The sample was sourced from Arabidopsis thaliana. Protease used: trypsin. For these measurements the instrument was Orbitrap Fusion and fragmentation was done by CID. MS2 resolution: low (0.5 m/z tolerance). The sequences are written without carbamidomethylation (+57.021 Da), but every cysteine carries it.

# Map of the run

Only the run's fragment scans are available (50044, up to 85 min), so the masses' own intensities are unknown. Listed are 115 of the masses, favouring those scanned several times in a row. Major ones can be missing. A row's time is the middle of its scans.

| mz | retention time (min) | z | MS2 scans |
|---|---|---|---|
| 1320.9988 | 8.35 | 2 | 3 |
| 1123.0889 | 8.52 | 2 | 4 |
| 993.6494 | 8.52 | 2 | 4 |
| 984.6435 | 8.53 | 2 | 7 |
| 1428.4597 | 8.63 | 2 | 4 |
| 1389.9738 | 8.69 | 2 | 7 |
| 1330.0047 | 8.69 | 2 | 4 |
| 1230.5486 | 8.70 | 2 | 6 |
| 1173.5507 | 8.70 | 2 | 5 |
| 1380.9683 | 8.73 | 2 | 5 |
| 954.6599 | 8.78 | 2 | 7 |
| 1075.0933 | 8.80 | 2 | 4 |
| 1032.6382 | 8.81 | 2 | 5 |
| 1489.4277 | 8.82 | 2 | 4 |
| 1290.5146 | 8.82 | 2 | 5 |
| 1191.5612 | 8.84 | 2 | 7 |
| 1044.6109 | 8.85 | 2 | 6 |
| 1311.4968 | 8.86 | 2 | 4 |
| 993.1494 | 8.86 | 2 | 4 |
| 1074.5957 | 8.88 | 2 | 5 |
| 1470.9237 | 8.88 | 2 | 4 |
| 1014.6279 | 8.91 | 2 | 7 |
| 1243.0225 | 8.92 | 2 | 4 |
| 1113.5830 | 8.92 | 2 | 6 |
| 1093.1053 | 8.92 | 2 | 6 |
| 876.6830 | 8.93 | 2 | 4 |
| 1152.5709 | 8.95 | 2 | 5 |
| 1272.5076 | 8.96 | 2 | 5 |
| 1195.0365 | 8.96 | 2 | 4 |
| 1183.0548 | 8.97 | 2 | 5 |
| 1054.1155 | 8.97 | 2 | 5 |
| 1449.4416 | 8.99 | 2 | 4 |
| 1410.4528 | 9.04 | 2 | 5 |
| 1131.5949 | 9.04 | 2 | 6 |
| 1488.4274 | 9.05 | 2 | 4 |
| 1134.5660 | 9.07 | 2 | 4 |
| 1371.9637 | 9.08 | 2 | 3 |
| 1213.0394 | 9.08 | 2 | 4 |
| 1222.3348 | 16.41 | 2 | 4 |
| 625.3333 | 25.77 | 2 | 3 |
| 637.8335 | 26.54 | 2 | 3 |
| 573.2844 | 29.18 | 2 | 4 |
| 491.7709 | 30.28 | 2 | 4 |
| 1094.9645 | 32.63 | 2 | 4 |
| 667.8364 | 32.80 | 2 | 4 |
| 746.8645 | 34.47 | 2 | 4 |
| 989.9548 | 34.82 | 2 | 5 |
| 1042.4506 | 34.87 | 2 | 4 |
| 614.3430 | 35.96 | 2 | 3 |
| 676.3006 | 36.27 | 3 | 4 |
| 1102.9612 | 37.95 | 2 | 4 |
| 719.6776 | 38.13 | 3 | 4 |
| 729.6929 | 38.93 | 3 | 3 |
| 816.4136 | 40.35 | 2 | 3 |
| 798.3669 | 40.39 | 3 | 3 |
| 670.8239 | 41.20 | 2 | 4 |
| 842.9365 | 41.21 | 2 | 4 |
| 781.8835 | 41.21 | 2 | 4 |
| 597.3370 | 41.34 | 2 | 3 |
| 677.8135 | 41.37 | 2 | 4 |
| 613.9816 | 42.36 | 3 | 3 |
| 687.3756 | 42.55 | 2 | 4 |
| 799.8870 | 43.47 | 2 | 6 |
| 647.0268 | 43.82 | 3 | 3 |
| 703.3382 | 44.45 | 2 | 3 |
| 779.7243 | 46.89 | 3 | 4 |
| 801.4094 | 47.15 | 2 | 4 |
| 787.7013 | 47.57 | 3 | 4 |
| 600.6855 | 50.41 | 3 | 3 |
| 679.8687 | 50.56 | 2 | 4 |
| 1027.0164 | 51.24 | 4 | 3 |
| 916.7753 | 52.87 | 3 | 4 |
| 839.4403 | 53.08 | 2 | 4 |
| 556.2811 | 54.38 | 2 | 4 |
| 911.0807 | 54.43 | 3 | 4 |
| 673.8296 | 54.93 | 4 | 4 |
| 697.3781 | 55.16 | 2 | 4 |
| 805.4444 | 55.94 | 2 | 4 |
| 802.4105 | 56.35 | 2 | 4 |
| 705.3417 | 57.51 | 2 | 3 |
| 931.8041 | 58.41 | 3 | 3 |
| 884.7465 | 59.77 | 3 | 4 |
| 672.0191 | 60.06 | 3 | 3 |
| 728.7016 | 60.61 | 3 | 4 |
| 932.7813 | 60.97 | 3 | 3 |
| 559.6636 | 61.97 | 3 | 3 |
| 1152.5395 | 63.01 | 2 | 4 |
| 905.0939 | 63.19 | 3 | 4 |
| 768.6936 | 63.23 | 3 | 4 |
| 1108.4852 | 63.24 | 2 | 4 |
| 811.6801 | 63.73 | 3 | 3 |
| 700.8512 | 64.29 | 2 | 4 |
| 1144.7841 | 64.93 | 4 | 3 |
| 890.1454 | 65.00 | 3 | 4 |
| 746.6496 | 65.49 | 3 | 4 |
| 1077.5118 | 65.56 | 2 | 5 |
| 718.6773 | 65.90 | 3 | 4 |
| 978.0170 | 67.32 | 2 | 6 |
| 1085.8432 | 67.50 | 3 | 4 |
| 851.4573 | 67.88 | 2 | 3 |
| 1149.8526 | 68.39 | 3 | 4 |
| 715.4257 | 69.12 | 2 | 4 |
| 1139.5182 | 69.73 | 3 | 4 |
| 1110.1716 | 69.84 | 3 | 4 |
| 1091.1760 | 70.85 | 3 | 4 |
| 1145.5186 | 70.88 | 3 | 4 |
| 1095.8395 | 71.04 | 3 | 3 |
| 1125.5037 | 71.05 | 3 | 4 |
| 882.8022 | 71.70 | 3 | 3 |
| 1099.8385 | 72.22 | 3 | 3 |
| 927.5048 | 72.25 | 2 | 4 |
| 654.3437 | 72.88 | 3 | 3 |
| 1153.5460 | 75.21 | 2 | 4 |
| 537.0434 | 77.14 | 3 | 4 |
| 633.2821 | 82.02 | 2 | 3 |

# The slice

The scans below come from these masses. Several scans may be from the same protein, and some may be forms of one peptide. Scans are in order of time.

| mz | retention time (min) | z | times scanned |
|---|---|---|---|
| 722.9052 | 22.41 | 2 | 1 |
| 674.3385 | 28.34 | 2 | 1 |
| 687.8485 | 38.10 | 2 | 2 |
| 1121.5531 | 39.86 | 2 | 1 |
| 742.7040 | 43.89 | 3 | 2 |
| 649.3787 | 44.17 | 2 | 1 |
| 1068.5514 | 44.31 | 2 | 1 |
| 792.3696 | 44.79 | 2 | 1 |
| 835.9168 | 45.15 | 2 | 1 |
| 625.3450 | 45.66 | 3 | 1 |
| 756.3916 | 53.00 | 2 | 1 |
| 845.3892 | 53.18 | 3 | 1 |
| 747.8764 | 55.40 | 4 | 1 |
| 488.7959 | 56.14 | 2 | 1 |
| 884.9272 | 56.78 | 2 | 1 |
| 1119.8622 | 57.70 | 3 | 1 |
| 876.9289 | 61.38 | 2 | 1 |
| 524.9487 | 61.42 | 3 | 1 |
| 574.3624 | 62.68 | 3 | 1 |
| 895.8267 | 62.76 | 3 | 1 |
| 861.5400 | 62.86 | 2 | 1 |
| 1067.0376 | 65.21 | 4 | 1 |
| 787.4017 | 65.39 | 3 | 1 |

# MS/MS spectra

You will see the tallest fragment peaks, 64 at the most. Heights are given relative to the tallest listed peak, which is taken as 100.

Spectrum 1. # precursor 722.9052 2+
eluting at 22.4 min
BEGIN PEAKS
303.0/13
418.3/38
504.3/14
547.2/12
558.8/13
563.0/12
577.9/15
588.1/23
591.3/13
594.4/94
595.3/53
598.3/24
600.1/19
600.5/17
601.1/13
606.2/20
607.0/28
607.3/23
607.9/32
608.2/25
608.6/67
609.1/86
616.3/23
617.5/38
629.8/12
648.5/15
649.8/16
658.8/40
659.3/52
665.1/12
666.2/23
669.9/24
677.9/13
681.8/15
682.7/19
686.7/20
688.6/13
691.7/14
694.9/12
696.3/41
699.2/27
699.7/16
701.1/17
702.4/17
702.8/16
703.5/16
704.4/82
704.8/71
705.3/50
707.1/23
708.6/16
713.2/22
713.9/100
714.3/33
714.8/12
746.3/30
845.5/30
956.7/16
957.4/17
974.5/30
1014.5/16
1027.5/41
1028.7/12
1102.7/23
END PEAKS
Fragment annotation: 418.3: y(4), 600.1: b(5), 617.5: y(6), 713.9: precursor-H2O 2+, 746.3: y(7), 845.5: y(8), 956.7: b(8), 974.5: y(9), 1027.5: b(9), 1028.7: b(9) 13C, 1102.7: y(10)
Interpretation: TLQKEVEKAPSSK
Confidence: very strong, 99%

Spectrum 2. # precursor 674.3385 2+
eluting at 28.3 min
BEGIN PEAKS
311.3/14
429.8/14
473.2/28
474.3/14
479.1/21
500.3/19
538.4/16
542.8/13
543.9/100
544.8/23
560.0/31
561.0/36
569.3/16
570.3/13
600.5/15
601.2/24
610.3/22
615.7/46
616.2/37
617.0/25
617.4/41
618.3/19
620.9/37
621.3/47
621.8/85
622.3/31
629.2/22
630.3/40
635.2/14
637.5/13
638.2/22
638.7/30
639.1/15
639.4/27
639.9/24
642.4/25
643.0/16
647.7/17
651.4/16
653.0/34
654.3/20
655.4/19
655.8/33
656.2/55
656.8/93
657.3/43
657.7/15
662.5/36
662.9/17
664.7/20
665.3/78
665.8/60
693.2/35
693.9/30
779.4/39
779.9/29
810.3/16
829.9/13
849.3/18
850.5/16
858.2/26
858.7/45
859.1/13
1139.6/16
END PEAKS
Fragment annotation: 538.4: b(5), 616.2: y(5), 638.7: y(11) 2+, 665.3: precursor-H2O 2+, 810.3: y(7), 1139.6: y(10)
Interpretation: AHDVDHGLNLEK
Confidence: strong, 90%

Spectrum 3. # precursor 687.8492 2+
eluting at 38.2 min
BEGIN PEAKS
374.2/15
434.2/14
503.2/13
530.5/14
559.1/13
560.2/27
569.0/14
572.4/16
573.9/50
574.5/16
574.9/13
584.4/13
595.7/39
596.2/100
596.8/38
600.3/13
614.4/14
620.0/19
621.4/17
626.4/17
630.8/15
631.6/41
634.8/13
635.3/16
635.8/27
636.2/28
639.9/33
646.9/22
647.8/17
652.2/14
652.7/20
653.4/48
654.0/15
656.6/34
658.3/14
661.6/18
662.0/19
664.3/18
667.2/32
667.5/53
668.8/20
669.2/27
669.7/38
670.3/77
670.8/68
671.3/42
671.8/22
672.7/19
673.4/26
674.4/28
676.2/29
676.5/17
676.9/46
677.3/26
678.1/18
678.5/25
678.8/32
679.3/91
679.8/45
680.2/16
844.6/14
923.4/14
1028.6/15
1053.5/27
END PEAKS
Fragment annotation: 596.2: y(10) 2+, 652.7: y(11) 2+, 667.5: y(6), 679.3: precursor-H2O 2+, 679.8: precursor-NH3 2+, 1053.5: y(9)
Interpretation: ALHCLLTMSNSK
Confidence: strong, 90%

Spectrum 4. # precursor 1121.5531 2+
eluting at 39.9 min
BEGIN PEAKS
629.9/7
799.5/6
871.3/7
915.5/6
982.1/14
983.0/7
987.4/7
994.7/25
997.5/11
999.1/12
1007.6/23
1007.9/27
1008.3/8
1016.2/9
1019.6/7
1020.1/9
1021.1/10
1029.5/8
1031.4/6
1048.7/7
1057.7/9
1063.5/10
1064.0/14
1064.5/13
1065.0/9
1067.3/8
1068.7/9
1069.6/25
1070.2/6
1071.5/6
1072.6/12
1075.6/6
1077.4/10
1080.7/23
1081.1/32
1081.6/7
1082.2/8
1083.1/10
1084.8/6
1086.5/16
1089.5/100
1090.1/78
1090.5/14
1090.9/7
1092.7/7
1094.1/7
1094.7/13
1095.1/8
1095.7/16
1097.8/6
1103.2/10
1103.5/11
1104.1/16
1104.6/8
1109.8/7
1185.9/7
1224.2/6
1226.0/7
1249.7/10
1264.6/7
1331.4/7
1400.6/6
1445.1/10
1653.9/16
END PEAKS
Fragment annotation: 994.7: y(10), 1019.6: b(8), 1020.1: b(19) 2+
Interpretation: VIRDFM(ox)IQGGDFEKGNGTGGK
Confidence: strong, 90%

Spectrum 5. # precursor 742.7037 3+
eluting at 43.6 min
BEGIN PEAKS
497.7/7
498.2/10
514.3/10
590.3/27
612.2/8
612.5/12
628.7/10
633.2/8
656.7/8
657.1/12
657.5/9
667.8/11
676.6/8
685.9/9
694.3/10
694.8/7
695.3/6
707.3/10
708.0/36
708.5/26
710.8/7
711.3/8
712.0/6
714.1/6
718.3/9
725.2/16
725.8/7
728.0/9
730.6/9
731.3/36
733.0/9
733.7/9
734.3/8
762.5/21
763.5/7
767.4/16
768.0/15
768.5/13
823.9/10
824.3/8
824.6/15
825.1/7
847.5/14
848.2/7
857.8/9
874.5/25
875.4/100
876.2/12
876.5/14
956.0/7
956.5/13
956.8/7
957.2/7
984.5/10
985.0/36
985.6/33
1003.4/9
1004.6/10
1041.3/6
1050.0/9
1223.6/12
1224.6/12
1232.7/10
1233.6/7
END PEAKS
Fragment annotation: 497.7: y(10) 2+, 590.3: y(7), 612.5: y(13) 2+, 676.6: y(14) 2+, 733.0: y(15) 2+, 762.5: b(6), 763.5: b(6) 13C, 847.5: y(9), 875.4: b(7), 876.2: b(7) 13C, 985.6: b(8)-H2O, 1223.6: y(13), 1232.7: b(11), 1233.6: b(11) 13C
Interpretation: VIRDFMIQGGDFEKGNGTGGK
Confidence: strong, 90%

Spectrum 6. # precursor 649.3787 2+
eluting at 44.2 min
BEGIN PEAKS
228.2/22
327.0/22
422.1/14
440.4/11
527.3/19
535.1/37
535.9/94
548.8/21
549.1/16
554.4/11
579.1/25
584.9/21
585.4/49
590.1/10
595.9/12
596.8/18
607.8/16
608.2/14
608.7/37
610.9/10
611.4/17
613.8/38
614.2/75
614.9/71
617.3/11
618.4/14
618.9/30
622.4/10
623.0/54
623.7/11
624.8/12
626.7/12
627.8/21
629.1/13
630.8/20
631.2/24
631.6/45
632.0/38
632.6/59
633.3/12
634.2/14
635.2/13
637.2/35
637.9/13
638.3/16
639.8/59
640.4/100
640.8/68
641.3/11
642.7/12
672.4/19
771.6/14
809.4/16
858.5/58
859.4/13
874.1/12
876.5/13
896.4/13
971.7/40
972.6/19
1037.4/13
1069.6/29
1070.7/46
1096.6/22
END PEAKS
Fragment annotation: 228.2: b(2), 440.4: b(4), 535.9: y(10) 2+, 640.4: precursor-H2O 2+, 672.4: y(6), 771.6: y(7), 858.5: y(8), 859.4: y(8) 13C, 876.5: b(8), 971.7: y(9), 972.6: y(9) 13C, 1070.7: y(10)
Interpretation: LNVLSVHLTSSK
Confidence: very strong, 99%

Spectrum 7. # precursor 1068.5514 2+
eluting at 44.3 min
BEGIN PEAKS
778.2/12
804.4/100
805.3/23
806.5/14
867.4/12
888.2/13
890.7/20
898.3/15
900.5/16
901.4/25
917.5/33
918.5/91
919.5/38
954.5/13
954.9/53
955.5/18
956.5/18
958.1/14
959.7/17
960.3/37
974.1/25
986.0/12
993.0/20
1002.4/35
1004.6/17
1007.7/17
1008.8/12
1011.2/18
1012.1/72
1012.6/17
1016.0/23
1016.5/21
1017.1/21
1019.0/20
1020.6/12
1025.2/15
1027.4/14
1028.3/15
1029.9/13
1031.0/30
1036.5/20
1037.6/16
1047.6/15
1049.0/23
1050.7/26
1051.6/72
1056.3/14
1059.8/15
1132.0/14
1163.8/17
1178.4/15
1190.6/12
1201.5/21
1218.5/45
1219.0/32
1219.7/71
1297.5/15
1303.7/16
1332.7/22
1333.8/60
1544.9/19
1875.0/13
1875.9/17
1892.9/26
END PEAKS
Fragment annotation: 804.4: b(7), 805.3: b(7) 13C, 900.5: b(8)-NH3 or y(9)-H2O, 901.4: y(9)-NH3, 917.5: b(8), 918.5: y(9), 919.5: y(9) 13C, 1004.6: b(9), 1012.1: y(19) 2+, 1059.8: precursor-H2O 2+, 1190.6: a(11), 1218.5: b(11), 1219.7: y(12), 1332.7: y(13), 1544.9: b(14), 1875.0: b(18)-H2O, 1875.9: b(18)-NH3, 1892.9: b(18)
Interpretation: LRGQSFDISTLPTQSSSSPK
Confidence: strong, 90%

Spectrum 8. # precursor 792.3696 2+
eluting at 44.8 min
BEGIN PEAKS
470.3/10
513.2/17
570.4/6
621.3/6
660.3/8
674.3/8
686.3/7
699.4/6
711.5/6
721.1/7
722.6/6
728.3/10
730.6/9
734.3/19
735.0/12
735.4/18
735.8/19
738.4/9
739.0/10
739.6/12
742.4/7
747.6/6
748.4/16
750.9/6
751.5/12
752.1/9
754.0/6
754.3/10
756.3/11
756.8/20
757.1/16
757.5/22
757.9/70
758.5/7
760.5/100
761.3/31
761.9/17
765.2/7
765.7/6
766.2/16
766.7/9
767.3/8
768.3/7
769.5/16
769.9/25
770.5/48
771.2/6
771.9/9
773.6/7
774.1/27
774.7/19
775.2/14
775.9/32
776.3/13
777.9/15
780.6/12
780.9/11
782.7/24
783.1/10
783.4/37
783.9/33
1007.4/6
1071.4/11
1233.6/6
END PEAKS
Fragment annotation: none made
Interpretation: none found

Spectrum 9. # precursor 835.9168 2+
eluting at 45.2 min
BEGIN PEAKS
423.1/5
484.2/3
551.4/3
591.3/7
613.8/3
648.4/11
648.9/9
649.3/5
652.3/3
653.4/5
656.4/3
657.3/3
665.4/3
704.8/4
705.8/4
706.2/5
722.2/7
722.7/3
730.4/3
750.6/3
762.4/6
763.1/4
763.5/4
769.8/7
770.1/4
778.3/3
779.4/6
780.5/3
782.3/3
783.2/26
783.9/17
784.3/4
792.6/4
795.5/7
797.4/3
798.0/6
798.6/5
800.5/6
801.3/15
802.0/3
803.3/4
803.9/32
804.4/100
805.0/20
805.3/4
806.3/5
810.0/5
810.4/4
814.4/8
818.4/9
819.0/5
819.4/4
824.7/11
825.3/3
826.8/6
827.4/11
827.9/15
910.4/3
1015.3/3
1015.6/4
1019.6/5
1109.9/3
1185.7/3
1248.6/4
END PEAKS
Fragment annotation: 423.1: y(3), 484.2: b(4), 652.3: y(6), 762.4: y(7)-H2O, 778.3: b(6), 1019.6: b(8), 1248.6: b(11)
Interpretation: VIRDFM(ox)IQGGDFEK
Confidence: strong, 90%

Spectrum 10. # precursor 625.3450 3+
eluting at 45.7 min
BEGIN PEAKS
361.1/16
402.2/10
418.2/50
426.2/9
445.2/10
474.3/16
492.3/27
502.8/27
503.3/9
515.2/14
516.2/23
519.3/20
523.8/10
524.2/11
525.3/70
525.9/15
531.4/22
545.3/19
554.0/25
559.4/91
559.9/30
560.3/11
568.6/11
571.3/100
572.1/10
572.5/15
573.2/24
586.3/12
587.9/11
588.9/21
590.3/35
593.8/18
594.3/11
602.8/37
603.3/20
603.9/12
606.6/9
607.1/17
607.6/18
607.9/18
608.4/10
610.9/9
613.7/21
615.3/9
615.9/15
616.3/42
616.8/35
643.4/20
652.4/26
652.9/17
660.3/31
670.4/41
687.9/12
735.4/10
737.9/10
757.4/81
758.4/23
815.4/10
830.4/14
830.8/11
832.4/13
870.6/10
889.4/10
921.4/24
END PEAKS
Fragment annotation: 559.4: b(9) 2+, 571.3: y(6), 572.1: y(6) 13C, 602.8: b(10) 2+, 652.4: b(11) 2+ or y(7)-H2O, 670.4: y(7), 737.9: b(13) 2+, 757.4: y(8), 758.4: y(8) 13C, 830.4: y(15) 2+, 870.6: y(9), 889.4: b(7)
Interpretation: ITHKVYFDISVGNPVGK
Confidence: strong, 90%

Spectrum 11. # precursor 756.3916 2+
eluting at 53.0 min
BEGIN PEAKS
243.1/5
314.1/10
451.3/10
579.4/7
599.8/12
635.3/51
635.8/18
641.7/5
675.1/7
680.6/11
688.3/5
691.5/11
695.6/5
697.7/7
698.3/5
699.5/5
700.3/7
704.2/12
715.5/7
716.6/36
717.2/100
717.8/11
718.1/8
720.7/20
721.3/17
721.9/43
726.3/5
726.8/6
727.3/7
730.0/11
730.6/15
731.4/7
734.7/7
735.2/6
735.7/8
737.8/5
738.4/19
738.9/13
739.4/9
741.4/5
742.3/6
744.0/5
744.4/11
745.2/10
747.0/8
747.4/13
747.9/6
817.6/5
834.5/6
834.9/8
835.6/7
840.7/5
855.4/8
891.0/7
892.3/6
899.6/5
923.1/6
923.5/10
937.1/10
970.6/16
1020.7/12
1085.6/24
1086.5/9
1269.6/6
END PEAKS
Fragment annotation: 243.1: b(2), 314.1: b(3), 451.3: y(3), 579.4: y(4), 599.8: y(9) 2+, 635.3: y(10) 2+, 726.3: y(5), 747.4: precursor-H2O 2+, 855.4: y(6), 970.6: y(7), 1085.6: y(8), 1086.5: y(8) 13C, 1269.6: y(10)
Interpretation: LEAIDDEFKLYR
Confidence: very strong, 99%

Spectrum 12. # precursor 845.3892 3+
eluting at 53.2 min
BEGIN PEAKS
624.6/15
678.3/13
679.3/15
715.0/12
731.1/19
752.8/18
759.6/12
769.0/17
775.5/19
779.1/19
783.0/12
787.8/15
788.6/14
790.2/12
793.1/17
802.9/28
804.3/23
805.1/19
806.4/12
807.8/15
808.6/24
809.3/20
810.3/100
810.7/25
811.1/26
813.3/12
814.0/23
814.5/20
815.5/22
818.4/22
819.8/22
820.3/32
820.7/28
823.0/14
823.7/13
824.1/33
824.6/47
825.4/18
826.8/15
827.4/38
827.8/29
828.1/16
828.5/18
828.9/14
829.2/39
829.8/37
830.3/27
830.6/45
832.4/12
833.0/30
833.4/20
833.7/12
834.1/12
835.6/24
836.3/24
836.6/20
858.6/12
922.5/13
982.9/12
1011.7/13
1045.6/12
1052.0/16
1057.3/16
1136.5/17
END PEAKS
Fragment annotation: none made
Interpretation: no reliable match

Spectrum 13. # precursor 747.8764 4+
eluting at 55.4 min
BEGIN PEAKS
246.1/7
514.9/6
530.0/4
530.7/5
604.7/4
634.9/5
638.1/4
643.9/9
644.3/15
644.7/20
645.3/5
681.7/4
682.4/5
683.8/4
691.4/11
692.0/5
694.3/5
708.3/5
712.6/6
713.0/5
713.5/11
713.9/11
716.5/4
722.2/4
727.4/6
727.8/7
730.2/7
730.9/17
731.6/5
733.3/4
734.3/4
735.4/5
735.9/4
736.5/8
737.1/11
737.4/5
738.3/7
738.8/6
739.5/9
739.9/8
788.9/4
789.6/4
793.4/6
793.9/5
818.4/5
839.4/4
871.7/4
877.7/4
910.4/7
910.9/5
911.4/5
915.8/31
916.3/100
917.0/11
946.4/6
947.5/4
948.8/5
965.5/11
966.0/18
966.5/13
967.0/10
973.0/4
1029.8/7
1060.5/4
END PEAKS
Fragment annotation: none made
Interpretation: no confident match

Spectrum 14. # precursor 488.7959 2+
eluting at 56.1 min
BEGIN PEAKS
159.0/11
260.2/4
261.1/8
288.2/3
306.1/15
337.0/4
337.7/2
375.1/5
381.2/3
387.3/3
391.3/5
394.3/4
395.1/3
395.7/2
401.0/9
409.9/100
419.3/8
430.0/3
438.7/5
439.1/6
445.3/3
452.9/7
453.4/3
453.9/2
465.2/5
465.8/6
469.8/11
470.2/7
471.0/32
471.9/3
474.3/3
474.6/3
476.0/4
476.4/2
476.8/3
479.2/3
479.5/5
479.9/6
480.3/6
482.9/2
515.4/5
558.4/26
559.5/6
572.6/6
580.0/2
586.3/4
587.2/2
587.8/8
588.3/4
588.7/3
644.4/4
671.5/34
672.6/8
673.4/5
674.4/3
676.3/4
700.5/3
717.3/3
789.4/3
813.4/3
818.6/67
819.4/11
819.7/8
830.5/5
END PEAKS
Fragment annotation: 159.0: b(2), 260.2: y(2), 288.2: b(3)-H2O, 306.1: b(3), 391.3: a(4), 409.9: y(7) 2+, 419.3: b(4), 558.4: y(5), 559.5: y(5) 13C, 586.3: b(6)-H2O, 671.5: y(6), 672.6: y(6) 13C, 717.3: b(7), 818.6: y(7), 819.4: y(7) 13C, 830.5: b(8)
Interpretation: SAFINALLK
Confidence: very strong, 99%

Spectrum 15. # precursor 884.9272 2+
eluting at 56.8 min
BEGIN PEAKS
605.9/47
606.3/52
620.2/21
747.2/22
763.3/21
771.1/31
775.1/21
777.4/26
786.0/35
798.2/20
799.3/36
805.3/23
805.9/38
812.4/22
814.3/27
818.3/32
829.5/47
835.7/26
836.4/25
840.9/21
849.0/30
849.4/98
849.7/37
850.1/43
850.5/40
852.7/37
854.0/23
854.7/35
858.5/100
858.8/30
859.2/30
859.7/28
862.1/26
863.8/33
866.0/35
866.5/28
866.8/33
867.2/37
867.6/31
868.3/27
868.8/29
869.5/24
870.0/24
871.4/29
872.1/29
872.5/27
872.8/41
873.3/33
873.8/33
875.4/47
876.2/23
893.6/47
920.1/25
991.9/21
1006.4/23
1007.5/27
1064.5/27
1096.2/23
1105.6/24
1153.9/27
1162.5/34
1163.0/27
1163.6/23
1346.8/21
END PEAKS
Fragment annotation: 763.3: b(8), 836.4: y(7), 893.6: y(8), 1006.4: y(9), 1105.6: y(10), 1162.5: b(12), 1346.8: b(14)
Interpretation: ESAFSAAVLGDNALM(ox)EK
Confidence: strong, 90%

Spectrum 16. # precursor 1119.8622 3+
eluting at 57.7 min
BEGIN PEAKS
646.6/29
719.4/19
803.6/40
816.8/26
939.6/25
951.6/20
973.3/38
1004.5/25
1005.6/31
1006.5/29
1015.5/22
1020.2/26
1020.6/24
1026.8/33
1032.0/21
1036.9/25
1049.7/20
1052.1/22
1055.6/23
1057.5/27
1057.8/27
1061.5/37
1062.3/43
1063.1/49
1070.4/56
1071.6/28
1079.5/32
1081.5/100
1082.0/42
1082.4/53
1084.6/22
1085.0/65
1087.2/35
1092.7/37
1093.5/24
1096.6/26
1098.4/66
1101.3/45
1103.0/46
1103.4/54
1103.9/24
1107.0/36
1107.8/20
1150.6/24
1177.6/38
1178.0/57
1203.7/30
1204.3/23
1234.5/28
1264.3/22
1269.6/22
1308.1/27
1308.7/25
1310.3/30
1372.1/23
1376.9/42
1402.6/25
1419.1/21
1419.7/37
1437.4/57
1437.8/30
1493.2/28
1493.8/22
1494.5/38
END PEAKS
Fragment annotation: 646.6: y(5)-H2O or y(11) 2+, 1063.1: y(9), 1103.0: b(10), 1178.0: y(21) 2+, 1234.5: y(22) 2+, 1308.1: y(23) 2+
Interpretation: VSNALEEFLVDCSGDDNAEKTPETAFQNKK as its M+1 isotope
Confidence: strong, 85%

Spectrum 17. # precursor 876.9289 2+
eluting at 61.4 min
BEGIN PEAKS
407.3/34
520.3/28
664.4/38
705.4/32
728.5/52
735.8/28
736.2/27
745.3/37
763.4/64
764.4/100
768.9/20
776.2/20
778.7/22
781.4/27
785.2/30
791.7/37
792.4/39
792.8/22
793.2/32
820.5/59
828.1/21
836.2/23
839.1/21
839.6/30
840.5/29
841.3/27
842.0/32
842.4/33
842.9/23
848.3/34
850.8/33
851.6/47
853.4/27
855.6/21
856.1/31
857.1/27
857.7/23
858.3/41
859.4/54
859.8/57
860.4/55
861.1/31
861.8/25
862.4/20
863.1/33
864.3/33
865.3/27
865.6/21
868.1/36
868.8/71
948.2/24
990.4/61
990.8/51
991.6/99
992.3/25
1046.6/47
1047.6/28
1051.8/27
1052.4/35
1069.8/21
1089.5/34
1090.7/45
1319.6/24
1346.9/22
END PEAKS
Compared with scan 15, this peptide measures about 16.00 Da lighter. The peaks in common include scan 15's b(8) and b(14). Moved by the same mass: scan 15's y(7) to 820.5, y(9) to 990.4, y(10) to 1089.5.
Fragment annotation: 407.3: y(3), 520.3: y(4), 664.4: b(7), 705.4: y(6), 763.4: b(8), 768.9: y(15) 2+, 820.5: y(7), 868.1: precursor-H2O 2+, 990.4: y(9), 1089.5: y(10), 1346.9: b(14)
Interpretation: ESAFSAAVLGDNALMEK
Confidence: strong, 90%

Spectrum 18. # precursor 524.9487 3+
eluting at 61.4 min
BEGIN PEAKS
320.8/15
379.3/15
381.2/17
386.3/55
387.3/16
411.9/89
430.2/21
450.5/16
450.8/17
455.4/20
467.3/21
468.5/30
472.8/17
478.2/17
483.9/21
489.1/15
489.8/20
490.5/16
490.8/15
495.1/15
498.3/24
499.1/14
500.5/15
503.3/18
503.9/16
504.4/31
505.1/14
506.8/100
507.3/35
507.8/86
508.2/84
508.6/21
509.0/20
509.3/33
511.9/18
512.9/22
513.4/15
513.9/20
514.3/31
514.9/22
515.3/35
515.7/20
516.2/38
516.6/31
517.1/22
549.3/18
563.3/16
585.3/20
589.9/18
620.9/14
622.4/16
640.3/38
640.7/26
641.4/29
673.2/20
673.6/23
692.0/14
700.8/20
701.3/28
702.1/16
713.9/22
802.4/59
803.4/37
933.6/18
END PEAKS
Fragment annotation: 386.3: b(7) 2+, 430.2: y(4), 450.8: b(8) 2+, 467.3: y(8) 2+, 515.3: b(9) 2+, 620.9: b(11) 2+, 673.6: y(6), 701.3: y(12) 2+, 713.9: b(13) 2+, 802.4: y(7), 803.4: y(7) 13C, 933.6: y(8)
Interpretation: TALLQIMEENPVSK
Confidence: strong, 90%

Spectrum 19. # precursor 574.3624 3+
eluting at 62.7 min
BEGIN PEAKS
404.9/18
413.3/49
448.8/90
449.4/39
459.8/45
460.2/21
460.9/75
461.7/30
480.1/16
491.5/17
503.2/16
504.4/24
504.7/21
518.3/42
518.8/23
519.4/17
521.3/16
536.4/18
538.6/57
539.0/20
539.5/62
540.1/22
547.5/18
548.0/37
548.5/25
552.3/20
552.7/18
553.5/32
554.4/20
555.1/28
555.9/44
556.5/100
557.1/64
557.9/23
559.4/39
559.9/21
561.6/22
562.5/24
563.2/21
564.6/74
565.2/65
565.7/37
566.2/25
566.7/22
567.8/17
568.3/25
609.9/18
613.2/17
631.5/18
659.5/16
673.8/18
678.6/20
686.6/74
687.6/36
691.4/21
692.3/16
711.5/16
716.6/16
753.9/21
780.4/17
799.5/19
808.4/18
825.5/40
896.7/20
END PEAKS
Fragment annotation: 413.3: b(8) 2+, 448.8: y(8) 2+, 460.2: y(4), 518.3: b(10) 2+, 631.5: b(12) 2+, 686.6: y(6), 687.6: y(6) 13C, 711.5: b(7), 799.5: y(7), 825.5: b(8), 896.7: y(8)
Interpretation: VRDLVGANPIILVITK
Confidence: strong, 90%

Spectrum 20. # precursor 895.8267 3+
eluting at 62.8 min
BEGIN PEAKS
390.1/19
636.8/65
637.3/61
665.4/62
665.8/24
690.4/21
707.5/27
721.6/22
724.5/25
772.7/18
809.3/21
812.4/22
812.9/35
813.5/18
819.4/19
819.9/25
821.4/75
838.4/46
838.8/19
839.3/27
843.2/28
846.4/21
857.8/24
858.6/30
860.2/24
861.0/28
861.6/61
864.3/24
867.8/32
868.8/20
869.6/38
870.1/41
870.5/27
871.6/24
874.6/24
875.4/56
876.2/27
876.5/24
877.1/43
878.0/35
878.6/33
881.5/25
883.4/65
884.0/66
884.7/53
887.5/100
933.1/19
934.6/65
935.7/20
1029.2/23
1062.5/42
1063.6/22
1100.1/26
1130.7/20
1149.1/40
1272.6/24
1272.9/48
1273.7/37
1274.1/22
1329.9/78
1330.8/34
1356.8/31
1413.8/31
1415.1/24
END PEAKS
Fragment annotation: 390.1: y(4), 665.4: y(13) 2+, 690.4: y(7)-NH3, 707.5: y(7) or b(14) 2+, 772.7: y(15) 2+, 812.9: b(16) 2+, 821.4: y(8), 887.5: b(8), 933.1: b(18) 2+, 934.6: y(9), 935.7: y(9) 13C, 1062.5: y(10), 1063.6: y(10) 13C, 1149.1: y(23) 2+ or b(22) 2+, 1272.9: y(12), 1329.9: y(13), 1330.8: y(13) 13C, 1356.8: b(13), 1413.8: b(14)
Interpretation: YKPIQSAVPGTTLGPIQINAFVGGEK
Confidence: strong, 90%

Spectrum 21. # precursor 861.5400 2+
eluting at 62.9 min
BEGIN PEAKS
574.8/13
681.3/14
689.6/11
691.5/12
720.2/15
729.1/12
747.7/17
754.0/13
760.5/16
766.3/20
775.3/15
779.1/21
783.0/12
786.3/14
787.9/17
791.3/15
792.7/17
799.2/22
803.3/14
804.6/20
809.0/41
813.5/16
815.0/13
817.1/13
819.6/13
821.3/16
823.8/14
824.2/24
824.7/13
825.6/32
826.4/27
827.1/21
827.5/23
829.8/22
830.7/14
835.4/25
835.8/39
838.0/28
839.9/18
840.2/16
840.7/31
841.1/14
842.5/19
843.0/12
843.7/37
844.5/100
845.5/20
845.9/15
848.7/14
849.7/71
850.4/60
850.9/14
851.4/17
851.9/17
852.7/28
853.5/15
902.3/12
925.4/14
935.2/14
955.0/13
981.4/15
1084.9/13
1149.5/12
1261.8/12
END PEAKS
Fragment annotation: none made
Interpretation: not identified

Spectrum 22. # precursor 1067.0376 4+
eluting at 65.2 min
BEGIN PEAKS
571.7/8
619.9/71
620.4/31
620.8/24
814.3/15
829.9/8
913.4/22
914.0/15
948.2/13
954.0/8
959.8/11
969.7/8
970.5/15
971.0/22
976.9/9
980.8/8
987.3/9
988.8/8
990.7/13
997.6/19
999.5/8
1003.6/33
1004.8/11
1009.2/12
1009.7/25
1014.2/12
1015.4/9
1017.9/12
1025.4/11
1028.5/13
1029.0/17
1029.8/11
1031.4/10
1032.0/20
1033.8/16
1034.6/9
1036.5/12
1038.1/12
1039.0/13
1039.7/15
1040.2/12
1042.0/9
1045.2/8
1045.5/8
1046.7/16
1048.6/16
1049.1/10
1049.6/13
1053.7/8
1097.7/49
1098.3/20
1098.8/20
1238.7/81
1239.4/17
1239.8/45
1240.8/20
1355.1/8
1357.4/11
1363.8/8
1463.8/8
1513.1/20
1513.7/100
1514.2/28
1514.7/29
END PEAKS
Fragment annotation: none made
Interpretation: no confident match

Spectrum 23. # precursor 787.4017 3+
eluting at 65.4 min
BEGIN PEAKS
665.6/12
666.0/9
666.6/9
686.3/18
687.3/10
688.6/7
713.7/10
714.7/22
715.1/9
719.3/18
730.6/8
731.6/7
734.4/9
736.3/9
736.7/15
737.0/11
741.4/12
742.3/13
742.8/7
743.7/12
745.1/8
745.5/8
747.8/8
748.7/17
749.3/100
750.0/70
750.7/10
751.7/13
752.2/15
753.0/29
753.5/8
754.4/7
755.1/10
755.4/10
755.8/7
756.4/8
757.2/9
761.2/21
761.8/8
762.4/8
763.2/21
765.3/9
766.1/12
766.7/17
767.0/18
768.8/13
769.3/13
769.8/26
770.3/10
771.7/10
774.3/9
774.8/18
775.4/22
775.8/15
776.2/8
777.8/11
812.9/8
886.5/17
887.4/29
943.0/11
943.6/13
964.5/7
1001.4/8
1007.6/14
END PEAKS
Fragment annotation: 736.3: b(6), 755.4: y(15) 2+, 812.9: y(16) 2+, 943.0: y(18) 2+, 964.5: b(8), 1001.4: b(19) 2+, 1007.6: y(19) 2+
Interpretation: FAKEFLDLIDAADATGHADIAR
Confidence: strong, 90%

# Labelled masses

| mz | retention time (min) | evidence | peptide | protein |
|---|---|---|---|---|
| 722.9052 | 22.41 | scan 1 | TLQKEVEKAPSSK | TWD40-2 |
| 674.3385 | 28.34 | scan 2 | AHDVDHGLNLEK | KEA2 |
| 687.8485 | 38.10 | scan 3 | ALHCLLTMSNSK | TWD40-2 |
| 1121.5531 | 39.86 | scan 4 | VIRDFM(ox)IQGGDFEKGNGTGGK | PNSL5 |
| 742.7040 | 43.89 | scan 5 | VIRDFMIQGGDFEKGNGTGGK | PNSL5 |
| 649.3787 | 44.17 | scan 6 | LNVLSVHLTSSK | NOA1 |
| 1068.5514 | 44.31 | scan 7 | LRGQSFDISTLPTQSSSSPK | NOA1 |
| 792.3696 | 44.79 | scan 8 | no label | - |
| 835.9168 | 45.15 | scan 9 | VIRDFM(ox)IQGGDFEK | PNSL5 |
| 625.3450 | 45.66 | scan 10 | ITHKVYFDISVGNPVGK | PNSL5 |
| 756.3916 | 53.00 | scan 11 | LEAIDDEFKLYR | SDH2-1 (or a close relative) |
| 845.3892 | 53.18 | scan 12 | no label | - |
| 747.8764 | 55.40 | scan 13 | no label | - |
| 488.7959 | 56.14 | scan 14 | SAFINALLK | NOA1 |
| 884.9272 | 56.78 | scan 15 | ESAFSAAVLGDNALM(ox)EK | TWD40-2 |
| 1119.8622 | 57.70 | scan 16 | VSNALEEFLVDCSGDDNAEKTPETAFQNKK as its M+1 isotope | RH50 |
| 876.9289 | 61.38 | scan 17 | ESAFSAAVLGDNALMEK | TWD40-2 |
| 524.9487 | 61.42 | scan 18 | TALLQIMEENPVSK | RH50 |
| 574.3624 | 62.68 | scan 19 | VRDLVGANPIILVITK | NOA1 |
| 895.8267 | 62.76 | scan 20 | YKPIQSAVPGTTLGPIQINAFVGGEK | NOA1 |
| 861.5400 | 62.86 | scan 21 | no label | - |
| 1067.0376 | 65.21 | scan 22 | no label | - |
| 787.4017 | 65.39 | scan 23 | FAKEFLDLIDAADATGHADIAR | TWD40-2 |

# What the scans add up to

- Scans 1, 3, 15, 17 and 23: 4 peptides of Transducin/WD40 repeat-like superfamily protein (TWD40-2, F4KIH8). These scans cover residues 965-976, 1011-1032, 1084-1100 and 1133-1145 of its 1377 residues.
- Scans 4, 5, 9 and 10: 3 peptides of Photosynthetic NDH subunit of lumenal location 5, chloroplastic (PNSL5, Q9ASS6). These scans cover residues 88-104 and 145-165 of its 259 residues.
- Scans 6, 7, 14, 19 and 20: 5 peptides of NO-associated protein 1, chloroplastic/mitochondrial (NOA1, Q66GP9). These scans cover residues 209-224, 250-261, 293-301, 316-341 and 372-391 of its 561 residues.
- Scans 16 and 18: 2 peptides of DEAD-box ATP-dependent RNA helicase 50 (RH50, Q8GUG7). These scans cover residues 594-637 of its 781 residues.